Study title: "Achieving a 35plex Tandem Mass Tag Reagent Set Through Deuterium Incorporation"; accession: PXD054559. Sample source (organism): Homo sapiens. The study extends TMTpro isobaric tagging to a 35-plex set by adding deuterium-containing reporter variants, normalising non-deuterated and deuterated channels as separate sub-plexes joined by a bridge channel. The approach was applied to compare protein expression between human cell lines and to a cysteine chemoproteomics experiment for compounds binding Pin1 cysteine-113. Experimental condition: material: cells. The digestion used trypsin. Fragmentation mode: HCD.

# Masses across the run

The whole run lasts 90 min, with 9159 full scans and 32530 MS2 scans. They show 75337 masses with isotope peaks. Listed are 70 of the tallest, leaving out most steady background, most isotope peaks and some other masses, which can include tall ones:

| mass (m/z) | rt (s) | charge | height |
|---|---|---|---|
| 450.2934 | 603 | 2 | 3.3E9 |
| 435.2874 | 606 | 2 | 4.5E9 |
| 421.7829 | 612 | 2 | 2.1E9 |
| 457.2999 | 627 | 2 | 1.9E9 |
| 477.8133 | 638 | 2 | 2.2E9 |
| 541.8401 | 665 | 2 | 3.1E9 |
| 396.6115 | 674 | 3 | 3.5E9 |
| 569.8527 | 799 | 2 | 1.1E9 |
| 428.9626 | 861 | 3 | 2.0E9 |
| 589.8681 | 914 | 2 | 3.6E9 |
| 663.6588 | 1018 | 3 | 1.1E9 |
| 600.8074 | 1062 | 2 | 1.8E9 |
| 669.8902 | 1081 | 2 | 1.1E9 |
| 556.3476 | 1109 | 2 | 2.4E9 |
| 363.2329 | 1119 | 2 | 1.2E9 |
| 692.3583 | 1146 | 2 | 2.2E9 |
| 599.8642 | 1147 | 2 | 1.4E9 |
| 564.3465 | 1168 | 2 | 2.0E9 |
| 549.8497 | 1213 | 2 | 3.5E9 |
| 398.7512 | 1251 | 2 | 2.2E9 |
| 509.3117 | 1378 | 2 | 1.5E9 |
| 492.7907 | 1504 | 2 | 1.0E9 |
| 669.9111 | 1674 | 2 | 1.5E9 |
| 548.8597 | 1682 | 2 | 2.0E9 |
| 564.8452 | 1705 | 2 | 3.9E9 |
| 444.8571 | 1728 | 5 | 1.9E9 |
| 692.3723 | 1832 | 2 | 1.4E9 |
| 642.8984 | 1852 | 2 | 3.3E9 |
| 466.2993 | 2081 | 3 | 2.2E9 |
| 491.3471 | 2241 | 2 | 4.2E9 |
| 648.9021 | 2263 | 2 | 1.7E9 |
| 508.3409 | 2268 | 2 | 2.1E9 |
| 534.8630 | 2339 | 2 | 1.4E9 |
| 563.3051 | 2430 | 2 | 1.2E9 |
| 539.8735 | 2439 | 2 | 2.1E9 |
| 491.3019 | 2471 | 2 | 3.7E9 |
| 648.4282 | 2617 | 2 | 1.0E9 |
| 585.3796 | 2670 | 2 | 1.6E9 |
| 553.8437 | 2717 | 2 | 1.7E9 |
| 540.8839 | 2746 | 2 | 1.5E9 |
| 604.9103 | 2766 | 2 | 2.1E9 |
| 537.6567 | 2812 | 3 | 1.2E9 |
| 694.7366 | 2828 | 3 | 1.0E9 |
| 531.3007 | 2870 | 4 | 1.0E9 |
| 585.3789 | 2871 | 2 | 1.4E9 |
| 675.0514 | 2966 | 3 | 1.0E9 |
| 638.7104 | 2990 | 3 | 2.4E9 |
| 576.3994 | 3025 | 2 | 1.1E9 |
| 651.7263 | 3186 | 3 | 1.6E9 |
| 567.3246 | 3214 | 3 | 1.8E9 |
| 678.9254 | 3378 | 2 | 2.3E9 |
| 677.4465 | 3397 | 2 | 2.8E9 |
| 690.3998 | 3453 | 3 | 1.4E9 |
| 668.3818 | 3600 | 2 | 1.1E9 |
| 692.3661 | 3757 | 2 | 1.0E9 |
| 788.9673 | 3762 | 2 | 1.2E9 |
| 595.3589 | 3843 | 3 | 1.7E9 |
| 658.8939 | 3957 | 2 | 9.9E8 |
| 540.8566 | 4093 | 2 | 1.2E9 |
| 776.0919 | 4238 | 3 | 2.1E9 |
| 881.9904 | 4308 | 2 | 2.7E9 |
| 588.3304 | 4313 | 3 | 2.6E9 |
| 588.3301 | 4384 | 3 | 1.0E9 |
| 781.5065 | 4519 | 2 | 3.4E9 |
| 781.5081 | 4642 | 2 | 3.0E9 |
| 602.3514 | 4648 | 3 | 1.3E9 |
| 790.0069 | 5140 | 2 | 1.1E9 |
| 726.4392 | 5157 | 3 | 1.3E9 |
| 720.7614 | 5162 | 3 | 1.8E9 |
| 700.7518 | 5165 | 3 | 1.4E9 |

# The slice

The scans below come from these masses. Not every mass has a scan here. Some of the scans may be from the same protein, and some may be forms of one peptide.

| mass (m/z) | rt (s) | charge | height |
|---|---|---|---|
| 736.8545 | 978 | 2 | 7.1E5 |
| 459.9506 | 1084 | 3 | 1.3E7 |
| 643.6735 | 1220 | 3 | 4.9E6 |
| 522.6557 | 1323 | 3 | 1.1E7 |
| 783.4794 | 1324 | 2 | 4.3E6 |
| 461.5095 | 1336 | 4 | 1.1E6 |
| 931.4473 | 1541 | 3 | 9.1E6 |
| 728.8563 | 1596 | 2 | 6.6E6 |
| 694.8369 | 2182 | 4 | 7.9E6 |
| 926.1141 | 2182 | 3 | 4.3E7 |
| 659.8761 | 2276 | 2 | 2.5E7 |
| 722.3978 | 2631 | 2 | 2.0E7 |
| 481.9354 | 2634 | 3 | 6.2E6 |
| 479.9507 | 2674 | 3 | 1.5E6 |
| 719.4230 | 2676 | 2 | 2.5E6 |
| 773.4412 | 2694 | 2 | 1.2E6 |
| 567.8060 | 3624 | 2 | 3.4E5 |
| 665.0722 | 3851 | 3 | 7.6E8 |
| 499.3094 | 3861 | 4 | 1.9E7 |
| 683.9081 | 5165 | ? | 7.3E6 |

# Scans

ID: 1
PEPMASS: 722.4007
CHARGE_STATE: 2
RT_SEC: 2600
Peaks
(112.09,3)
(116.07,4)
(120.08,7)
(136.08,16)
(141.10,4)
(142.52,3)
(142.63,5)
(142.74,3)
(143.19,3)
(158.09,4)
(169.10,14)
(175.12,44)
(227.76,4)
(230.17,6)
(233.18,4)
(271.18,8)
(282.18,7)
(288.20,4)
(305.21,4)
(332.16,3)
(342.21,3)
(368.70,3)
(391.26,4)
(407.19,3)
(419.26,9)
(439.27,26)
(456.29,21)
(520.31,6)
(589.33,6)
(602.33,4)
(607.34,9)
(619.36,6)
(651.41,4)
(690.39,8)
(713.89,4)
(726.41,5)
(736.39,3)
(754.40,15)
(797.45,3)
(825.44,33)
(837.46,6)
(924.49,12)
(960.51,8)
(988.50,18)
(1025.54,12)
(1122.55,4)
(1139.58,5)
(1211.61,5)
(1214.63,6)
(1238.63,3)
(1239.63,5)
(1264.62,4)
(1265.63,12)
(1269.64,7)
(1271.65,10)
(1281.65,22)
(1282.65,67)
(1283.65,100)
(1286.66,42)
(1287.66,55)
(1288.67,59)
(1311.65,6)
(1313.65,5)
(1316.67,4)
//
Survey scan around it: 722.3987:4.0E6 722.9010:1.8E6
Interpretation: [+304.2071]-NTSFAYPAIR, very strong
From: Small ribosomal subunit protein mS29 (DAP3, P51398)
Peak labels:
- y(1), 175.12
- b(5), 825.44
- y(4)-17, 439.27
- y(4), 456.29
- b(6), 988.50
- imm(Y), 136.08
- b(4), 754.40
- y(9), 1025.54
- y(8), 924.49
- b(1), 419.26
- b(3), 607.34
- y(2)-17, 271.18
- a(6), 960.51
- y(6), 690.39
- int. PAI, 282.18
- imm(F), 120.08
- y(7), 837.46
- y(5), 619.36
- b(3)-18, 589.33
- b(2), 520.31
- b(8)-17, 1139.58
- a(4), 726.41
- y(5)-17, 602.33
- tag ion, 305.21
- parent-17(2+), 713.89
- y(1)-17, 158.09
- y(2), 288.20
- a(1), 391.26
- int. AYP, 332.16
- y(3)-17, 342.21
- a(5), 797.45
- int. TSFA, 407.19
- imm(R-17), 112.09
- b(4)-18, 736.39

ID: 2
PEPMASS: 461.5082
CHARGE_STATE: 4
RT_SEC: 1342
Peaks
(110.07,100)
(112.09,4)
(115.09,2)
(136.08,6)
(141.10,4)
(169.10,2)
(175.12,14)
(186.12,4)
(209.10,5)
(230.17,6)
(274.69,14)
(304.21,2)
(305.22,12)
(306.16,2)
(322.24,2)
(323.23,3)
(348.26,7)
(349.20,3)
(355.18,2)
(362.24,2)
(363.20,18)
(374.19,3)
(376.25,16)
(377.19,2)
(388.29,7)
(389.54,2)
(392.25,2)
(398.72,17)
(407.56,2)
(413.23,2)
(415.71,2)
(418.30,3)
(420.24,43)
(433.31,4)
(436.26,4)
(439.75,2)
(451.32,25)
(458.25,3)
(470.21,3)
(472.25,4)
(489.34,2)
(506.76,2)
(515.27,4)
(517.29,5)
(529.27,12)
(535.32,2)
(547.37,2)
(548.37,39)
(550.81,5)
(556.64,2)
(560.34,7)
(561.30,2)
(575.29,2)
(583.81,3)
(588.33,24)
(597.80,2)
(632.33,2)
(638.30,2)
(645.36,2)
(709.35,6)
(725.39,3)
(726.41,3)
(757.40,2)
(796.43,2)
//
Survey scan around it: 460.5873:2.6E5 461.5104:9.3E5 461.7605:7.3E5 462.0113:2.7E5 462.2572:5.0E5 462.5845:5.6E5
Interpretation: [+304.2071]-DPAHAFNHTPK[+304.2071], very strong
From: Sickle tail protein homolog (KIAA1217, Q5T5P2)
Peak labels:
- imm(H), 110.07
- b(1), 420.24
- y(2), 548.37
- y(1), 451.32
- b(3), 588.33
- b(4)(2+), 363.20
- b(5)(2+), 398.72
- y(2)(2+), 274.69
- b(7)(2+), 529.27
- tag ion, 305.22
- a(3), 560.34
- b(2), 517.29
- y(7)-18(2+), 550.81
- int. AH, 209.10
- b(6)(2+), 472.25
- y(1)-18, 433.31
- int. PA-28, 141.10
- int. HAFN, 470.21
- b(4), 725.39
- int. PAHAFN, 638.30
- a(1), 392.25
- int. PA, 169.10
- int. PAH, 306.16
- b(8)(2+), 597.80
- int. PAHA, 377.19
- b(5), 796.43

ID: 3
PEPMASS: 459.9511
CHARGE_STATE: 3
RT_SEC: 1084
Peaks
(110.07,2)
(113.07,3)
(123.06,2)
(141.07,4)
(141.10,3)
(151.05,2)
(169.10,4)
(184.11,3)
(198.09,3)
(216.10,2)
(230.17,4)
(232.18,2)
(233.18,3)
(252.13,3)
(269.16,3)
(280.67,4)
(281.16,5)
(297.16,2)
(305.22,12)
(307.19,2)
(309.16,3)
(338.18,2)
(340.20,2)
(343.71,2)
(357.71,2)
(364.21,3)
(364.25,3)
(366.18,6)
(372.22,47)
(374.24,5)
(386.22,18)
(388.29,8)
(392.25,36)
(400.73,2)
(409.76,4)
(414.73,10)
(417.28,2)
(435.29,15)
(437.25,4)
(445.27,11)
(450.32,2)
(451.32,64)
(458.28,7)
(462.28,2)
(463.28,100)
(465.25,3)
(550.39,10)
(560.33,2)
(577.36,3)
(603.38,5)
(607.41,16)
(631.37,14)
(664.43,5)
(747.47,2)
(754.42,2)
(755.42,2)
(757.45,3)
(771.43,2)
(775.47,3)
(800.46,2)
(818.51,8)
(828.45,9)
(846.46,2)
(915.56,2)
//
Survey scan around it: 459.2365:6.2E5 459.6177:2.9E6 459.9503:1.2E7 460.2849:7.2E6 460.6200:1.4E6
Interpretation: [+304.2071]-SAPAT[-18.0106]GGVK[+304.2071], strong
From: Histone H3.1 (H3C1, P68431) (or a close relative)
Peak labels:
- b(2), 463.28
- y(1), 451.32
- b(1), 392.25
- y(3), 607.41
- a(2), 435.29
- b(4), 631.37
- tag ion, 305.22
- b(2)-18, 445.27
- y(2), 550.39
- b(7), 828.45
- y(6), 818.51
- y(7)(2+), 458.28
- int. PAT[-18.0106]GG, 366.18
- y(5)(2+), 374.24
- a(4), 603.38
- y(4), 664.43
- int. T[-18.0106]G, 141.07
- int. AP, 169.10
- y(6)(2+), 409.76
- int. T[-18.0106]G-28, 113.07
- int. PAT[-18.0106], 252.13
- a(1), 364.25
- int. T[-18.0106]GG, 198.09
- int. AP-28, 141.10
- int. PAT[-18.0106]GGV, 465.25
- int. PAT[-18.0106]G, 309.16
- b(3), 560.33
- y(7), 915.56
- b(6), 771.43
- int. T[-18.0106]GGV, 297.16
- y(5), 747.47
- int. T[-18.0106]G-18, 123.06
- a(7), 800.46

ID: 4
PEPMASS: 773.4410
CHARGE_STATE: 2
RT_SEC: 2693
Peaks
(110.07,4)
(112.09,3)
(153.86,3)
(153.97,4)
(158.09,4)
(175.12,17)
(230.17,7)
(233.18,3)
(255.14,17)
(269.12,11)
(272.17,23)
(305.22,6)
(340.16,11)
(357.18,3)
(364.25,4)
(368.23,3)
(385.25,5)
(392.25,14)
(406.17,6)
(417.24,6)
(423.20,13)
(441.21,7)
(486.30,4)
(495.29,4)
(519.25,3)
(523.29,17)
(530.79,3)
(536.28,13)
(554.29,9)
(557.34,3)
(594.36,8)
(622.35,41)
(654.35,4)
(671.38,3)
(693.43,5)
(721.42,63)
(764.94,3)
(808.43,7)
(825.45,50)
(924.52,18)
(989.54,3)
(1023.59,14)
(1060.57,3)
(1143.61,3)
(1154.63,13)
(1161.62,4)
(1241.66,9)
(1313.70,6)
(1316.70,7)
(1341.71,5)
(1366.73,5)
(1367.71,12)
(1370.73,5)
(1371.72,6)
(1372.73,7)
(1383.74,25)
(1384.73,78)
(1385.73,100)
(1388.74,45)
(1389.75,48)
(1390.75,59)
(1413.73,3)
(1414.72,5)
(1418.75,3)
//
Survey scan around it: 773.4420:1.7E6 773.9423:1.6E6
Interpretation: [+304.2071]-SMVVPGNATIPR, very strong
From: Sickle tail protein homolog (KIAA1217, Q5T5P2)
Peak labels:
- b(4), 721.42
- y(8), 825.45
- b(3), 622.35
- y(2), 272.17
- y(9), 924.52
- y(2)-17, 255.14
- b(2), 523.29
- y(1), 175.12
- b(1), 392.25
- y(10), 1023.59
- y(11), 1154.63
- int. PGN, 269.12
- int. PGNA, 340.16
- int. PGNATI, 554.29
- a(3), 594.36
- y(8)-17, 808.43
- int. PGNAT, 441.21
- tag ion, 305.22
- y(3), 385.25
- a(4), 693.43
- y(6)-17, 654.35
- b(9), 1161.62
- y(4), 486.30
- y(1)-17, 158.09
- a(2), 495.29
- a(1), 364.25
- b(7), 989.54
- imm(R-17), 112.09
- b(9)-18, 1143.61
- y(5), 557.34
- y(3)-17, 368.23
- y(6), 671.38
- b(8), 1060.57

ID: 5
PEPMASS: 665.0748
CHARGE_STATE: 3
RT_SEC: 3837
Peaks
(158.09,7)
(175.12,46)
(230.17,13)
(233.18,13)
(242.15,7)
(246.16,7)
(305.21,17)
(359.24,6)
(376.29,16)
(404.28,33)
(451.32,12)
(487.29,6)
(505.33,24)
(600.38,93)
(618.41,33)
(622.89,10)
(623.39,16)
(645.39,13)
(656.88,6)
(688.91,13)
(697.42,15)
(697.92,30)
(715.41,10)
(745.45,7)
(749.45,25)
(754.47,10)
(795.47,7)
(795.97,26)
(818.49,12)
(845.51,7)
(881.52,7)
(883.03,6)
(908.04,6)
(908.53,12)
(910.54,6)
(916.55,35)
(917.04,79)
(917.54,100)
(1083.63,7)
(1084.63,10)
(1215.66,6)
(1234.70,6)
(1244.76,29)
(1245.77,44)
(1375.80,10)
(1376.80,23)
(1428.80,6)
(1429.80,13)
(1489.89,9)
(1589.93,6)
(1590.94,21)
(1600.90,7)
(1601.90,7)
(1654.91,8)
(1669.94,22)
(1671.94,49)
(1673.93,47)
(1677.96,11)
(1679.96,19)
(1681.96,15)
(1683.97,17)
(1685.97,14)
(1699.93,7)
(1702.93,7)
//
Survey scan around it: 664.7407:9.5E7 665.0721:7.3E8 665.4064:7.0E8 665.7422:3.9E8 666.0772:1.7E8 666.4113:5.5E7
Interpretation: [+304.2071]-VTIMPK[+304.2071]DIQLAR, very strong
From: Histone H3.1 (H3C1, P68431) (or a close relative)
Peak labels:
- y(5), 600.38
- y(1), 175.12
- y(8) isotope, 1245.77
- b(1), 404.28
- b(3), 618.41
- y(8), 1244.76
- b(4), 749.45
- b(2), 505.33
- b(7)-17, 1376.80
- tag ion, 305.21
- a(1), 376.29
- b(7)(2+), 697.42
- int. PK[+304.2071]D, 645.39
- b(7)-17(2+), 688.91
- y(9), 1375.80
- y(8)(2+), 622.89
- y(6), 715.41
- b(8)-17, 1489.89
- y(2), 246.16
- y(1)-17, 158.09
- b(8)-17(2+), 745.45
- y(11)(2+), 795.47
- y(11), 1589.93
- y(3), 359.24

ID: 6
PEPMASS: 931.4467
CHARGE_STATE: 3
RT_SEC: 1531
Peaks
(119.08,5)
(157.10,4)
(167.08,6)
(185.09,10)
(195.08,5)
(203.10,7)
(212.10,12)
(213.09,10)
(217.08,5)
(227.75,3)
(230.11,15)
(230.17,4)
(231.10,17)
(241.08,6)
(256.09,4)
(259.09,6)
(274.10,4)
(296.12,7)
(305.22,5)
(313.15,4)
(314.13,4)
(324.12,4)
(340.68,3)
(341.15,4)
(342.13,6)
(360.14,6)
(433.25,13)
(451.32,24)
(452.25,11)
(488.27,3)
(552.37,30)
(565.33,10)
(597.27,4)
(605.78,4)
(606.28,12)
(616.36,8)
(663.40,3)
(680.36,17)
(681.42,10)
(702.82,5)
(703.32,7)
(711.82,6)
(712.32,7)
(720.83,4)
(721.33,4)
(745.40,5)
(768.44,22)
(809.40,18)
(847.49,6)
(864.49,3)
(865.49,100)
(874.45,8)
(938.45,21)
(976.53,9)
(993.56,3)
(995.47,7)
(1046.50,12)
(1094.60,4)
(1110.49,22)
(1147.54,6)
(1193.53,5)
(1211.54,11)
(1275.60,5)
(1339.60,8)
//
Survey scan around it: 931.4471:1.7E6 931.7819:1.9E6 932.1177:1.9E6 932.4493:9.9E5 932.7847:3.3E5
Interpretation: [+304.2071]-M[+15.9949]LDEEGDTQTEETQPSETK[+304.2071], very strong
From: Eukaryotic translation initiation factor 2 subunit 2 (EIF2S2, P20042)
Peak labels:
- y(5), 865.49
- y(2), 552.37
- y(1), 451.32
- y(4), 768.44
- b(7), 1110.49
- b(5), 938.45
- b(4), 809.40
- b(3), 680.36
- int. TE, 231.10
- int. TQ, 230.11
- y(5)(2+), 433.25
- b(7)-64, 1046.50
- int. TQ-18, 212.10
- b(8), 1211.54
- b(1), 452.25
- int. TE-18, 213.09
- int. PS, 185.09
- b(2), 565.33
- y(6)-17, 976.53
- b(3)-64, 616.36
- b(5)-64, 874.45
- b(9), 1339.60
- int. PSE-18, 296.12
- b(6), 995.47
- int. TE-28, 203.10
- int. EE, 259.09
- int. EE-18, 241.08
- b(8)-64, 1147.54
- y(5)-18, 847.49
- int. TEE-18, 342.13
- int. PS-18, 167.08
- int. TEE, 360.14
- tag ion, 305.22
- int. DT, 217.08
- b(4)-64, 745.40
- b(8)-18, 1193.53
- b(9)-64, 1275.60
- int. GDT-18, 256.09
- int. PS-28, 157.10
- int. QPS, 313.15
- int. PSE, 314.13
- y(7), 1094.60
- int. GDT, 274.10
- y(6), 993.56
- y(3)-18, 663.40
- y(6)-18(2+), 488.27

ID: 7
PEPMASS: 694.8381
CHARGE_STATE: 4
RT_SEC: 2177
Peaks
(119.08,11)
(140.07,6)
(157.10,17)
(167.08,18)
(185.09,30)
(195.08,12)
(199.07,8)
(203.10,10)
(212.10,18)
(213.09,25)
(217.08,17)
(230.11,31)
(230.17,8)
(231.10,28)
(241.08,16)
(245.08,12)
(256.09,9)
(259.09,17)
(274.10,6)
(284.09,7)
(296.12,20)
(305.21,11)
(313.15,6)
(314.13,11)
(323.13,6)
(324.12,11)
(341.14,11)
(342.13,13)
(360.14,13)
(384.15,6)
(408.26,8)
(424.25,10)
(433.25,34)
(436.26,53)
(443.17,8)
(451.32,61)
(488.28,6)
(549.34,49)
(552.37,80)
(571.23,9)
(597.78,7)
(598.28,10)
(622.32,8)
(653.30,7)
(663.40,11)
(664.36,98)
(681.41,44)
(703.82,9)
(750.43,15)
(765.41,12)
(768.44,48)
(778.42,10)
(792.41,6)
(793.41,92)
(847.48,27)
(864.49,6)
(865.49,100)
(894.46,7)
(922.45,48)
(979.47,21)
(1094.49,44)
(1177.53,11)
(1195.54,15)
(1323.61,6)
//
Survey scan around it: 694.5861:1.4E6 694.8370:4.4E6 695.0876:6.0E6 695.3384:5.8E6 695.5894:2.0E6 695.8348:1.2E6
Against scan 6, the neutral mass is about 15.99 Da lighter. Shared peaks include that scan's y(1), y(2), y(4), y(5) and y(5)(2+). Moved by the same mass: that scan's b(1) to 436.26, b(2) to 549.34, b(3) to 664.36, b(4) to 793.41, b(5) to 922.45.
Interpretation: [+304.2071]-MLDEEGDTQTEETQPSETK[+304.2071], very strong
From: Eukaryotic translation initiation factor 2 subunit 2 (EIF2S2, P20042)
Peak labels:
- y(5), 865.49
- b(3), 664.36
- b(4), 793.41
- y(2), 552.37
- y(1), 451.32
- b(1), 436.26
- b(2), 549.34
- y(4), 768.44
- b(5), 922.45
- b(7), 1094.49
- y(3), 681.41
- y(5)(2+), 433.25
- int. TQ, 230.11
- int. PS, 185.09
- int. TE, 231.10
- y(5)-18, 847.48
- int. TE-18, 213.09
- b(6), 979.47
- int. PSE-18, 296.12
- int. TQ-18, 212.10
- int. PS-18, 167.08
- int. DT, 217.08
- int. PS-28, 157.10
- int. EE, 259.09
- int. EE-18, 241.08
- y(4)-18, 750.43
- b(8), 1195.54
- int. TEE-18, 342.13
- int. TEE, 360.14
- a(4), 765.41
- int. DE, 245.08
- y(3)-18, 663.40
- tag ion, 305.21
- int. PSE, 314.13
- b(8)-18, 1177.53
- int. TE-28, 203.10
- y(5)-18(2+), 424.25
- int. GDT-18, 256.09
- a(1), 408.26
- int. DT-18, 199.07
- a(5), 894.46
- y(6)-18(2+), 488.28
- b(9), 1323.61
- int. GDT, 274.10
- int. QPS, 313.15

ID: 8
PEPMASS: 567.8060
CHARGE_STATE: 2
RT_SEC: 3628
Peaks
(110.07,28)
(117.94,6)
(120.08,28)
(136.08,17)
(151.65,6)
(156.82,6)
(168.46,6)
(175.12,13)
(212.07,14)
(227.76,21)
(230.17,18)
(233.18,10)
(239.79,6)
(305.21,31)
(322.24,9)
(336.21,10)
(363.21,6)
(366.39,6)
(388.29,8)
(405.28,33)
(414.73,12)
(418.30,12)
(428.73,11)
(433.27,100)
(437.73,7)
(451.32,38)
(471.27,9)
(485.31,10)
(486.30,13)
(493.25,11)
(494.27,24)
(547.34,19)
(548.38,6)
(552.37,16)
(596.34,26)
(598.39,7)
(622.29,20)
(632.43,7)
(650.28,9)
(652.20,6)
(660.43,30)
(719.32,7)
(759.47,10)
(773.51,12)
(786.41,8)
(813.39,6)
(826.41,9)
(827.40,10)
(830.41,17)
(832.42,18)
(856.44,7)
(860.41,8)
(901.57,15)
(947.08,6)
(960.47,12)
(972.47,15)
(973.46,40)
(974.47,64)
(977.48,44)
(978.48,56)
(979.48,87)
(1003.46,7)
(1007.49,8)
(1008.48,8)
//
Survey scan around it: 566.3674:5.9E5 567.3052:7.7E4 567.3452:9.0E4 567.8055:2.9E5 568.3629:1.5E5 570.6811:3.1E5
Interpretation: unassigned

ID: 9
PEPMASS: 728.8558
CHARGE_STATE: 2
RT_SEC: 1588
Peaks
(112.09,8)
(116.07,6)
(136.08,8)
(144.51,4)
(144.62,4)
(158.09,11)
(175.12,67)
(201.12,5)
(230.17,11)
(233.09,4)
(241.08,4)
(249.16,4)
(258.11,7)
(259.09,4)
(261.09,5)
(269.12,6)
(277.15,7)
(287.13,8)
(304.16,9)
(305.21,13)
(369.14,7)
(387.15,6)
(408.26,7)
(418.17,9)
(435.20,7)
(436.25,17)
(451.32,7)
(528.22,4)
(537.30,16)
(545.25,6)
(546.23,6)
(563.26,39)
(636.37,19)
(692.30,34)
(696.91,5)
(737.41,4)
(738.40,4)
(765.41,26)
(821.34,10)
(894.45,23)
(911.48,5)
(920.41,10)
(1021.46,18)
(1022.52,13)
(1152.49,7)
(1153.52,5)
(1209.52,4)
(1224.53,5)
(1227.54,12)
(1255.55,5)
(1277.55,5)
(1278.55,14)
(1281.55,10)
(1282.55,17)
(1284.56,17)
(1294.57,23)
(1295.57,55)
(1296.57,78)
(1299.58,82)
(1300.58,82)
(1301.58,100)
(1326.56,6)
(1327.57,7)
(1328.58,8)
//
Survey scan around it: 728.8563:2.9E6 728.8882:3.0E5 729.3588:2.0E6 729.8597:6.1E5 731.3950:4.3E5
Interpretation: [+304.2071]-MTVEEQMER, very strong
From: Pleckstrin homology domain-containing family A member 5 (PLEKHA5, Q9HAU0)
Peak labels:
- y(1), 175.12
- y(4), 563.26
- y(5), 692.30
- b(4), 765.41
- b(5), 894.45
- b(3), 636.37
- y(8), 1021.46
- b(1), 436.25
- b(2), 537.30
- tag ion, 305.21
- b(6), 1022.52
- y(1)-17, 158.09
- y(7), 920.41
- y(6), 821.34
- y(3)-17, 418.17
- y(2), 304.16
- imm(R-17), 112.09
- y(2)-17, 287.13
- int. EEQ-18, 369.14
- y(3), 435.20
- a(1), 408.26
- y(4)-17, 546.23
- int. EEQ, 387.15
- y(4)-18, 545.25
- a(4), 737.41

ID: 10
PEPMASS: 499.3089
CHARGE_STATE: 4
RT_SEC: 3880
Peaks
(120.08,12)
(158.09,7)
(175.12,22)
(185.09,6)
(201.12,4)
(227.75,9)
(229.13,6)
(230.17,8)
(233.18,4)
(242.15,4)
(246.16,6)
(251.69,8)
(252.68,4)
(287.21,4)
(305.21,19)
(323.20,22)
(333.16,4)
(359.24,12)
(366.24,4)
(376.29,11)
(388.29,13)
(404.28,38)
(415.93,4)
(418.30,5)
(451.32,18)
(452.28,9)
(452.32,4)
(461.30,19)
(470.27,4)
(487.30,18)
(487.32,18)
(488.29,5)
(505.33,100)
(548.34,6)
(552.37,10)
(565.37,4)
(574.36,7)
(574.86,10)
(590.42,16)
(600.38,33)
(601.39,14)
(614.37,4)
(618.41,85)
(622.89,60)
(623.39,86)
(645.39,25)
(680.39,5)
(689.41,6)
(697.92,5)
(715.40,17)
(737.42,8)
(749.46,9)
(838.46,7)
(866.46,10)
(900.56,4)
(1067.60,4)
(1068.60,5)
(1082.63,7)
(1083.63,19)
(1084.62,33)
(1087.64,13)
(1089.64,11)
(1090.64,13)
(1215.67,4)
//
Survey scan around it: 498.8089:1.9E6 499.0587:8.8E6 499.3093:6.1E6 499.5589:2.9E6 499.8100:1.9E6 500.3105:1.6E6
Interpretation: [+304.2071]-VTIMPK[+304.2071]DIQLAR selected as M+1, very strong
From: Histone H3.1 (H3C1, P68431) (or a close relative)
Peak labels:
- b(2), 505.33
- y(8)(2+) isotope, 623.39
- b(3), 618.41
- y(8)(2+), 622.89
- b(1), 404.28
- y(5), 600.38
- int. PK[+304.2071]D, 645.39
- y(1), 175.12
- tag ion, 305.21
- y(4), 487.30
- b(2)-18, 487.32
- y(6), 715.40
- a(3), 590.42
- y(3), 359.24
- a(1), 376.29
- y(7)(2+) isotope, 574.86
- b(4), 749.46
- y(7)(2+), 574.36
- y(1)-17, 158.09
- y(2)-17, 229.13
- int. K[+304.2071]D, 548.34
- y(2), 246.16
- y(4)-17, 470.27
- y(8)-17(2+), 614.37
- int. IQ, 242.15

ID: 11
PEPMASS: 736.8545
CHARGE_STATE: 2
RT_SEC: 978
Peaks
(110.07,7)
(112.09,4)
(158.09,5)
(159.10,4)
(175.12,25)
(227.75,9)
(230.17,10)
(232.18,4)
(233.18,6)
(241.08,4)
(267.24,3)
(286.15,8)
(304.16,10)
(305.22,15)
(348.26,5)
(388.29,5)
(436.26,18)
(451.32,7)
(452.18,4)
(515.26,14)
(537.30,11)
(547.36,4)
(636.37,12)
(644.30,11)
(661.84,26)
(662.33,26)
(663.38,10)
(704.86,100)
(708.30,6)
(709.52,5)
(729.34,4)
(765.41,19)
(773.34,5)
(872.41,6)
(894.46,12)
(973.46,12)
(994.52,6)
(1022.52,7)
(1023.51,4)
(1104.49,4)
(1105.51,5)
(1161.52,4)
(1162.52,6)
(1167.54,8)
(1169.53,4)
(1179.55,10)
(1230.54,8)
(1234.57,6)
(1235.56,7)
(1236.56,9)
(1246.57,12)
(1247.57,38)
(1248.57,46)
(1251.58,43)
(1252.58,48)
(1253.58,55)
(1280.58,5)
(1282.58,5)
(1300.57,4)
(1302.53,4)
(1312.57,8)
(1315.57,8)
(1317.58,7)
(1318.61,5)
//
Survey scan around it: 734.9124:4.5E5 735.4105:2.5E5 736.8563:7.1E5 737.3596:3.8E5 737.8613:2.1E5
Against scan 9, the neutral mass is about 16.00 Da heavier. The peaks in common include scan 9's b(1), b(2), b(3), b(4), b(5), b(6), y(1) and y(2). Moved by the same mass: scan 9's y(5) to 708.30.
Interpretation: [+304.2071]-MTVEEQM[+15.9949]ER, very strong
From: Pleckstrin homology domain-containing family A member 5 (PLEKHA5, Q9HAU0)
Peak labels:
- parent-64(2+), 704.86
- y(1), 175.12
- b(4), 765.41
- b(1), 436.26
- tag ion, 305.22
- y(4)-64, 515.26
- y(8)-64, 973.46
- b(5), 894.46
- b(3), 636.37
- y(5)-64, 644.30
- b(2), 537.30
- y(2), 304.16
- y(2)-18, 286.15
- b(6), 1022.52
- y(5), 708.30
- y(7)-64, 872.41
- a(6), 994.52
- y(1)-17, 158.09
- b(8)-18, 1280.58
- y(6)-64, 773.34
- imm(R-17), 112.09

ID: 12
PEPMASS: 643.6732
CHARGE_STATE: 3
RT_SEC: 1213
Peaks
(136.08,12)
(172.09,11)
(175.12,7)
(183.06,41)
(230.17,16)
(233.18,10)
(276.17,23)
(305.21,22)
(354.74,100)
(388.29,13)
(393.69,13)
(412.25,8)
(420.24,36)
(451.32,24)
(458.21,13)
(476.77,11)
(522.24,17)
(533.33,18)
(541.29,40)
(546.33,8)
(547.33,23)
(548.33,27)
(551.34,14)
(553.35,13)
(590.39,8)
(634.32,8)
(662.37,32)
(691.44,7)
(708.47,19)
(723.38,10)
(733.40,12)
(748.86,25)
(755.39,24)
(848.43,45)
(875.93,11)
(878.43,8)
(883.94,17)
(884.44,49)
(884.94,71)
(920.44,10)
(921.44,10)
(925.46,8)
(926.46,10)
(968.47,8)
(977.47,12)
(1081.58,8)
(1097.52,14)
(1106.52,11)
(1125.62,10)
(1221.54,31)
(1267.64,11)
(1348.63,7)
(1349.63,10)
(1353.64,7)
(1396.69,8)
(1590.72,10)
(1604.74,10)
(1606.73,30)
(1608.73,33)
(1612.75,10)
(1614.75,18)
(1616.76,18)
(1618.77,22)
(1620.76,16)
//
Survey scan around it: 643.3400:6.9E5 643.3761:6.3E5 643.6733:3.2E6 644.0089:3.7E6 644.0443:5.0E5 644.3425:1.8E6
Interpretation: [+304.2071]-DLEADEEDTRK[+304.2071], very strong
From: Eukaryotic translation initiation factor 2 subunit 2 (EIF2S2, P20042)
Peak labels:
- y(3)(2+), 354.74
- b(5), 848.43
- y(6)(2+), 541.29
- b(1), 420.24
- b(3), 662.37
- b(8), 1221.54
- y(1), 451.32
- y(10)(2+), 755.39
- tag ion, 305.21
- y(3), 708.47
- b(2), 533.33
- b(4), 733.40
- b(6), 977.47
- y(8), 1267.64
- y(5)(2+), 476.77
- b(7), 1106.52
- y(4)(2+), 412.25
- y(6), 1081.58
- y(8)(2+), 634.32
- y(9), 1396.69
- y(2)-17, 590.39
- y(3)-17, 691.44

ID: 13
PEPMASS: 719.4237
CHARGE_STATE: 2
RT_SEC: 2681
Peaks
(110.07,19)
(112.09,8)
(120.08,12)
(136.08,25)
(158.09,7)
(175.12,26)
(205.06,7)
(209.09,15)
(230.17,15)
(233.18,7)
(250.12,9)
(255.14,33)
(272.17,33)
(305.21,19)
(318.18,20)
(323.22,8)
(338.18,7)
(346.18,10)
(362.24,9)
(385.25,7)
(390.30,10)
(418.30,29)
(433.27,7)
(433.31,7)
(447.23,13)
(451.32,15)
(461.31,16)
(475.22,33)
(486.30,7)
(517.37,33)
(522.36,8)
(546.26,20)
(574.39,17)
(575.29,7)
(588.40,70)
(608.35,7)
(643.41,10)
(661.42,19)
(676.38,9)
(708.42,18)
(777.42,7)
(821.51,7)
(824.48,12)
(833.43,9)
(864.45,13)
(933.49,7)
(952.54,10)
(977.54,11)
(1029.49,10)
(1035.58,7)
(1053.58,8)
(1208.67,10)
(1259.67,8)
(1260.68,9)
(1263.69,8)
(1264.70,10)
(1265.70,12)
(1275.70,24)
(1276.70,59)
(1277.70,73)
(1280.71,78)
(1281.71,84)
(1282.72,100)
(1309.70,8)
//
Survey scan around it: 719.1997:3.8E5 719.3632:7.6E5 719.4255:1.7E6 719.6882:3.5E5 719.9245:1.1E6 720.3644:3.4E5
Interpretation: [+304.2071]-GVISYQTLPR, very strong
From: Pleckstrin homology domain-containing family A member 5 (PLEKHA5, Q9HAU0)
Peak labels:
- y(2)-17, 255.14
- y(2), 272.17
- y(1), 175.12
- imm(Y), 136.08
- b(4), 661.42
- tag ion, 305.21
- b(3), 574.39
- b(2), 461.31
- y(7), 864.45
- b(5), 824.48
- y(8), 977.54
- b(4)-18, 643.41
- b(6), 952.54
- b(1), 362.24
- imm(R-17), 112.09
- b(7), 1053.58
- y(3), 385.25
- y(1)-17, 158.09
- a(2), 433.31
- y(4), 486.30
- b(7)-18, 1035.58
- y(6), 777.42

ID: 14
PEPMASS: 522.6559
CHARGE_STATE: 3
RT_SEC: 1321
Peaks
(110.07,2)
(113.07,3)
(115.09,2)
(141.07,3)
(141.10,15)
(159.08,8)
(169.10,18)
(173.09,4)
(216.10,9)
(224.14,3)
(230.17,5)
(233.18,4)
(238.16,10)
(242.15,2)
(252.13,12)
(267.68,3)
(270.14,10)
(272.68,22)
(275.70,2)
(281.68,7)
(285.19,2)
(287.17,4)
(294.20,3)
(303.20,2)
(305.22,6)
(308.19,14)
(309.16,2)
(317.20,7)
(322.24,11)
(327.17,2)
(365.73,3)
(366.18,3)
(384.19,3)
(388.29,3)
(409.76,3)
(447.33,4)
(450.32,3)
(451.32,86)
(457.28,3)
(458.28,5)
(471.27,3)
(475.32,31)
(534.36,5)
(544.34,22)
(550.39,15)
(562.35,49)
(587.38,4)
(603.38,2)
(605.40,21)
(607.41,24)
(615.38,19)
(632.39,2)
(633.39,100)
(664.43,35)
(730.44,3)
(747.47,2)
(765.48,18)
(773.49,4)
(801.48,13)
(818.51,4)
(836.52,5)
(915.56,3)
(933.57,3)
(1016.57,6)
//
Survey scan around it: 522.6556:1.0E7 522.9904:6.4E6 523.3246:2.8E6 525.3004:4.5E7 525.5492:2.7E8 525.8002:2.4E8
Relative to scan 3, this peptide measures about 188.11 Da heavier. Recurring here: scan 3's y(1), y(2), y(3) and y(4). Moved by the same mass: scan 3's b(7) to 1016.57 (b(8) here).
Interpretation: [+304.2071]-K[+42.0106]SAPATGGVK[+304.2071], strong
From: Histone H3.1 (H3C1, P68431) (or a close relative)
Peak labels:
- b(3), 633.39
- y(1), 451.32
- b(2), 562.35
- y(4), 664.43
- b(1), 475.32
- y(3), 607.41
- b(2)-18, 544.34
- b(2)-18(2+), 272.68
- a(3), 605.40
- b(3)-18, 615.38
- int. AP, 169.10
- y(5), 765.48
- int. AP-28, 141.10
- y(2), 550.39
- b(3)-18(2+), 308.19
- b(5), 801.48
- int. PAT-18, 252.13
- int. PAT, 270.14
- b(1)(2+), 238.16
- int. TGG, 216.10
- int. SA, 159.08
- b(2)(2+), 281.68
- b(3)(2+), 317.20
- b(8), 1016.57
- tag ion, 305.22
- y(6), 836.52
- y(7)-18(2+), 458.28
- a(2), 534.36
- y(6)-18, 818.51
- a(5), 773.49
- int. AT, 173.09
- a(1), 447.33
- b(4)(2+), 365.73
- int. SA-18, 141.07
- y(6)-18(2+), 409.76
- y(7)-18, 915.56
- y(7), 933.57
- b(7)-18(2+), 471.27
- int. PATGG, 384.19
- b(4), 730.44
- int. SAPA, 327.17
- y(2)(2+), 275.70
- y(5)-18, 747.47

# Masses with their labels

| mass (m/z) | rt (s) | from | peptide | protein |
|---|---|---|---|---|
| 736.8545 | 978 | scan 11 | [+304.2071]-MTVEEQM[+15.9949]ER | PLEKHA5 |
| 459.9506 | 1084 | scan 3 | [+304.2071]-SAPAT[-18.0106]GGVK[+304.2071] | H3C1 (or a close relative) |
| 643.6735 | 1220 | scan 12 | [+304.2071]-DLEADEEDTRK[+304.2071] | EIF2S2 |
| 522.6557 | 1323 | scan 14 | [+304.2071]-K[+42.0106]SAPATGGVK[+304.2071] | H3C1 (or a close relative) |
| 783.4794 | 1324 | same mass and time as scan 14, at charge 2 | [+304.2071]-K[+42.0106]SAPATGGVK[+304.2071] | H3C1 (or a close relative) |
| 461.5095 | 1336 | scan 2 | [+304.2071]-DPAHAFNHTPK[+304.2071] | KIAA1217 |
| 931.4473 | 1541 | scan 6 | [+304.2071]-M[+15.9949]LDEEGDTQTEETQPSETK[+304.2071] | EIF2S2 |
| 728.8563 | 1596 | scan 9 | [+304.2071]-MTVEEQMER | PLEKHA5 |
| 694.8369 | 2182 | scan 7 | [+304.2071]-MLDEEGDTQTEETQPSETK[+304.2071] | EIF2S2 |
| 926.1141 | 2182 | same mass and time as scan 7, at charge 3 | [+304.2071]-MLDEEGDTQTEETQPSETK[+304.2071] | EIF2S2 |
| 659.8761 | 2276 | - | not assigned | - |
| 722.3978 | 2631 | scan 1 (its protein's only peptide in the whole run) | [+304.2071]-NTSFAYPAIR | DAP3 (rests on one peptide) |
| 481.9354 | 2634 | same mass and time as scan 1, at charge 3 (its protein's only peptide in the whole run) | [+304.2071]-NTSFAYPAIR | DAP3 (rests on one peptide) |
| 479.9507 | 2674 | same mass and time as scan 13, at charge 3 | [+304.2071]-GVISYQTLPR | PLEKHA5 |
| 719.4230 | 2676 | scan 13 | [+304.2071]-GVISYQTLPR | PLEKHA5 |
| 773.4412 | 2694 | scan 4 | [+304.2071]-SMVVPGNATIPR | KIAA1217 |
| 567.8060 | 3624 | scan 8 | not assigned | - |
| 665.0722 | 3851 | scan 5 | [+304.2071]-VTIMPK[+304.2071]DIQLAR | H3C1 (or a close relative) |
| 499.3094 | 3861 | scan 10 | [+304.2071]-VTIMPK[+304.2071]DIQLAR selected as M+1 | H3C1 (or a close relative) |
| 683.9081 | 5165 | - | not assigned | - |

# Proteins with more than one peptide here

- Scans 2 and 4: 2 peptides of Sickle tail protein homolog (KIAA1217, Q5T5P2). These scans cover residues 265-275 and 337-348 of its 1943 residues.
- Scans 3, 5, 10 and 14: 3 peptides of Histone H3.1 (H3C1, P68431). These scans cover residues 28-37 and 118-129 of its 136 residues. Each could also come from a close relative.
- Scans 6, 7 and 12: 2 peptides of Eukaryotic translation initiation factor 2 subunit 2 (EIF2S2, P20042). These scans cover residues 24-42 and 53-63 of its 333 residues.
- Scans 9, 11 and 13: 2 peptides of Pleckstrin homology domain-containing family A member 5 (PLEKHA5, Q9HAU0). These scans cover residues 432-441 and 900-908 of its 1116 residues.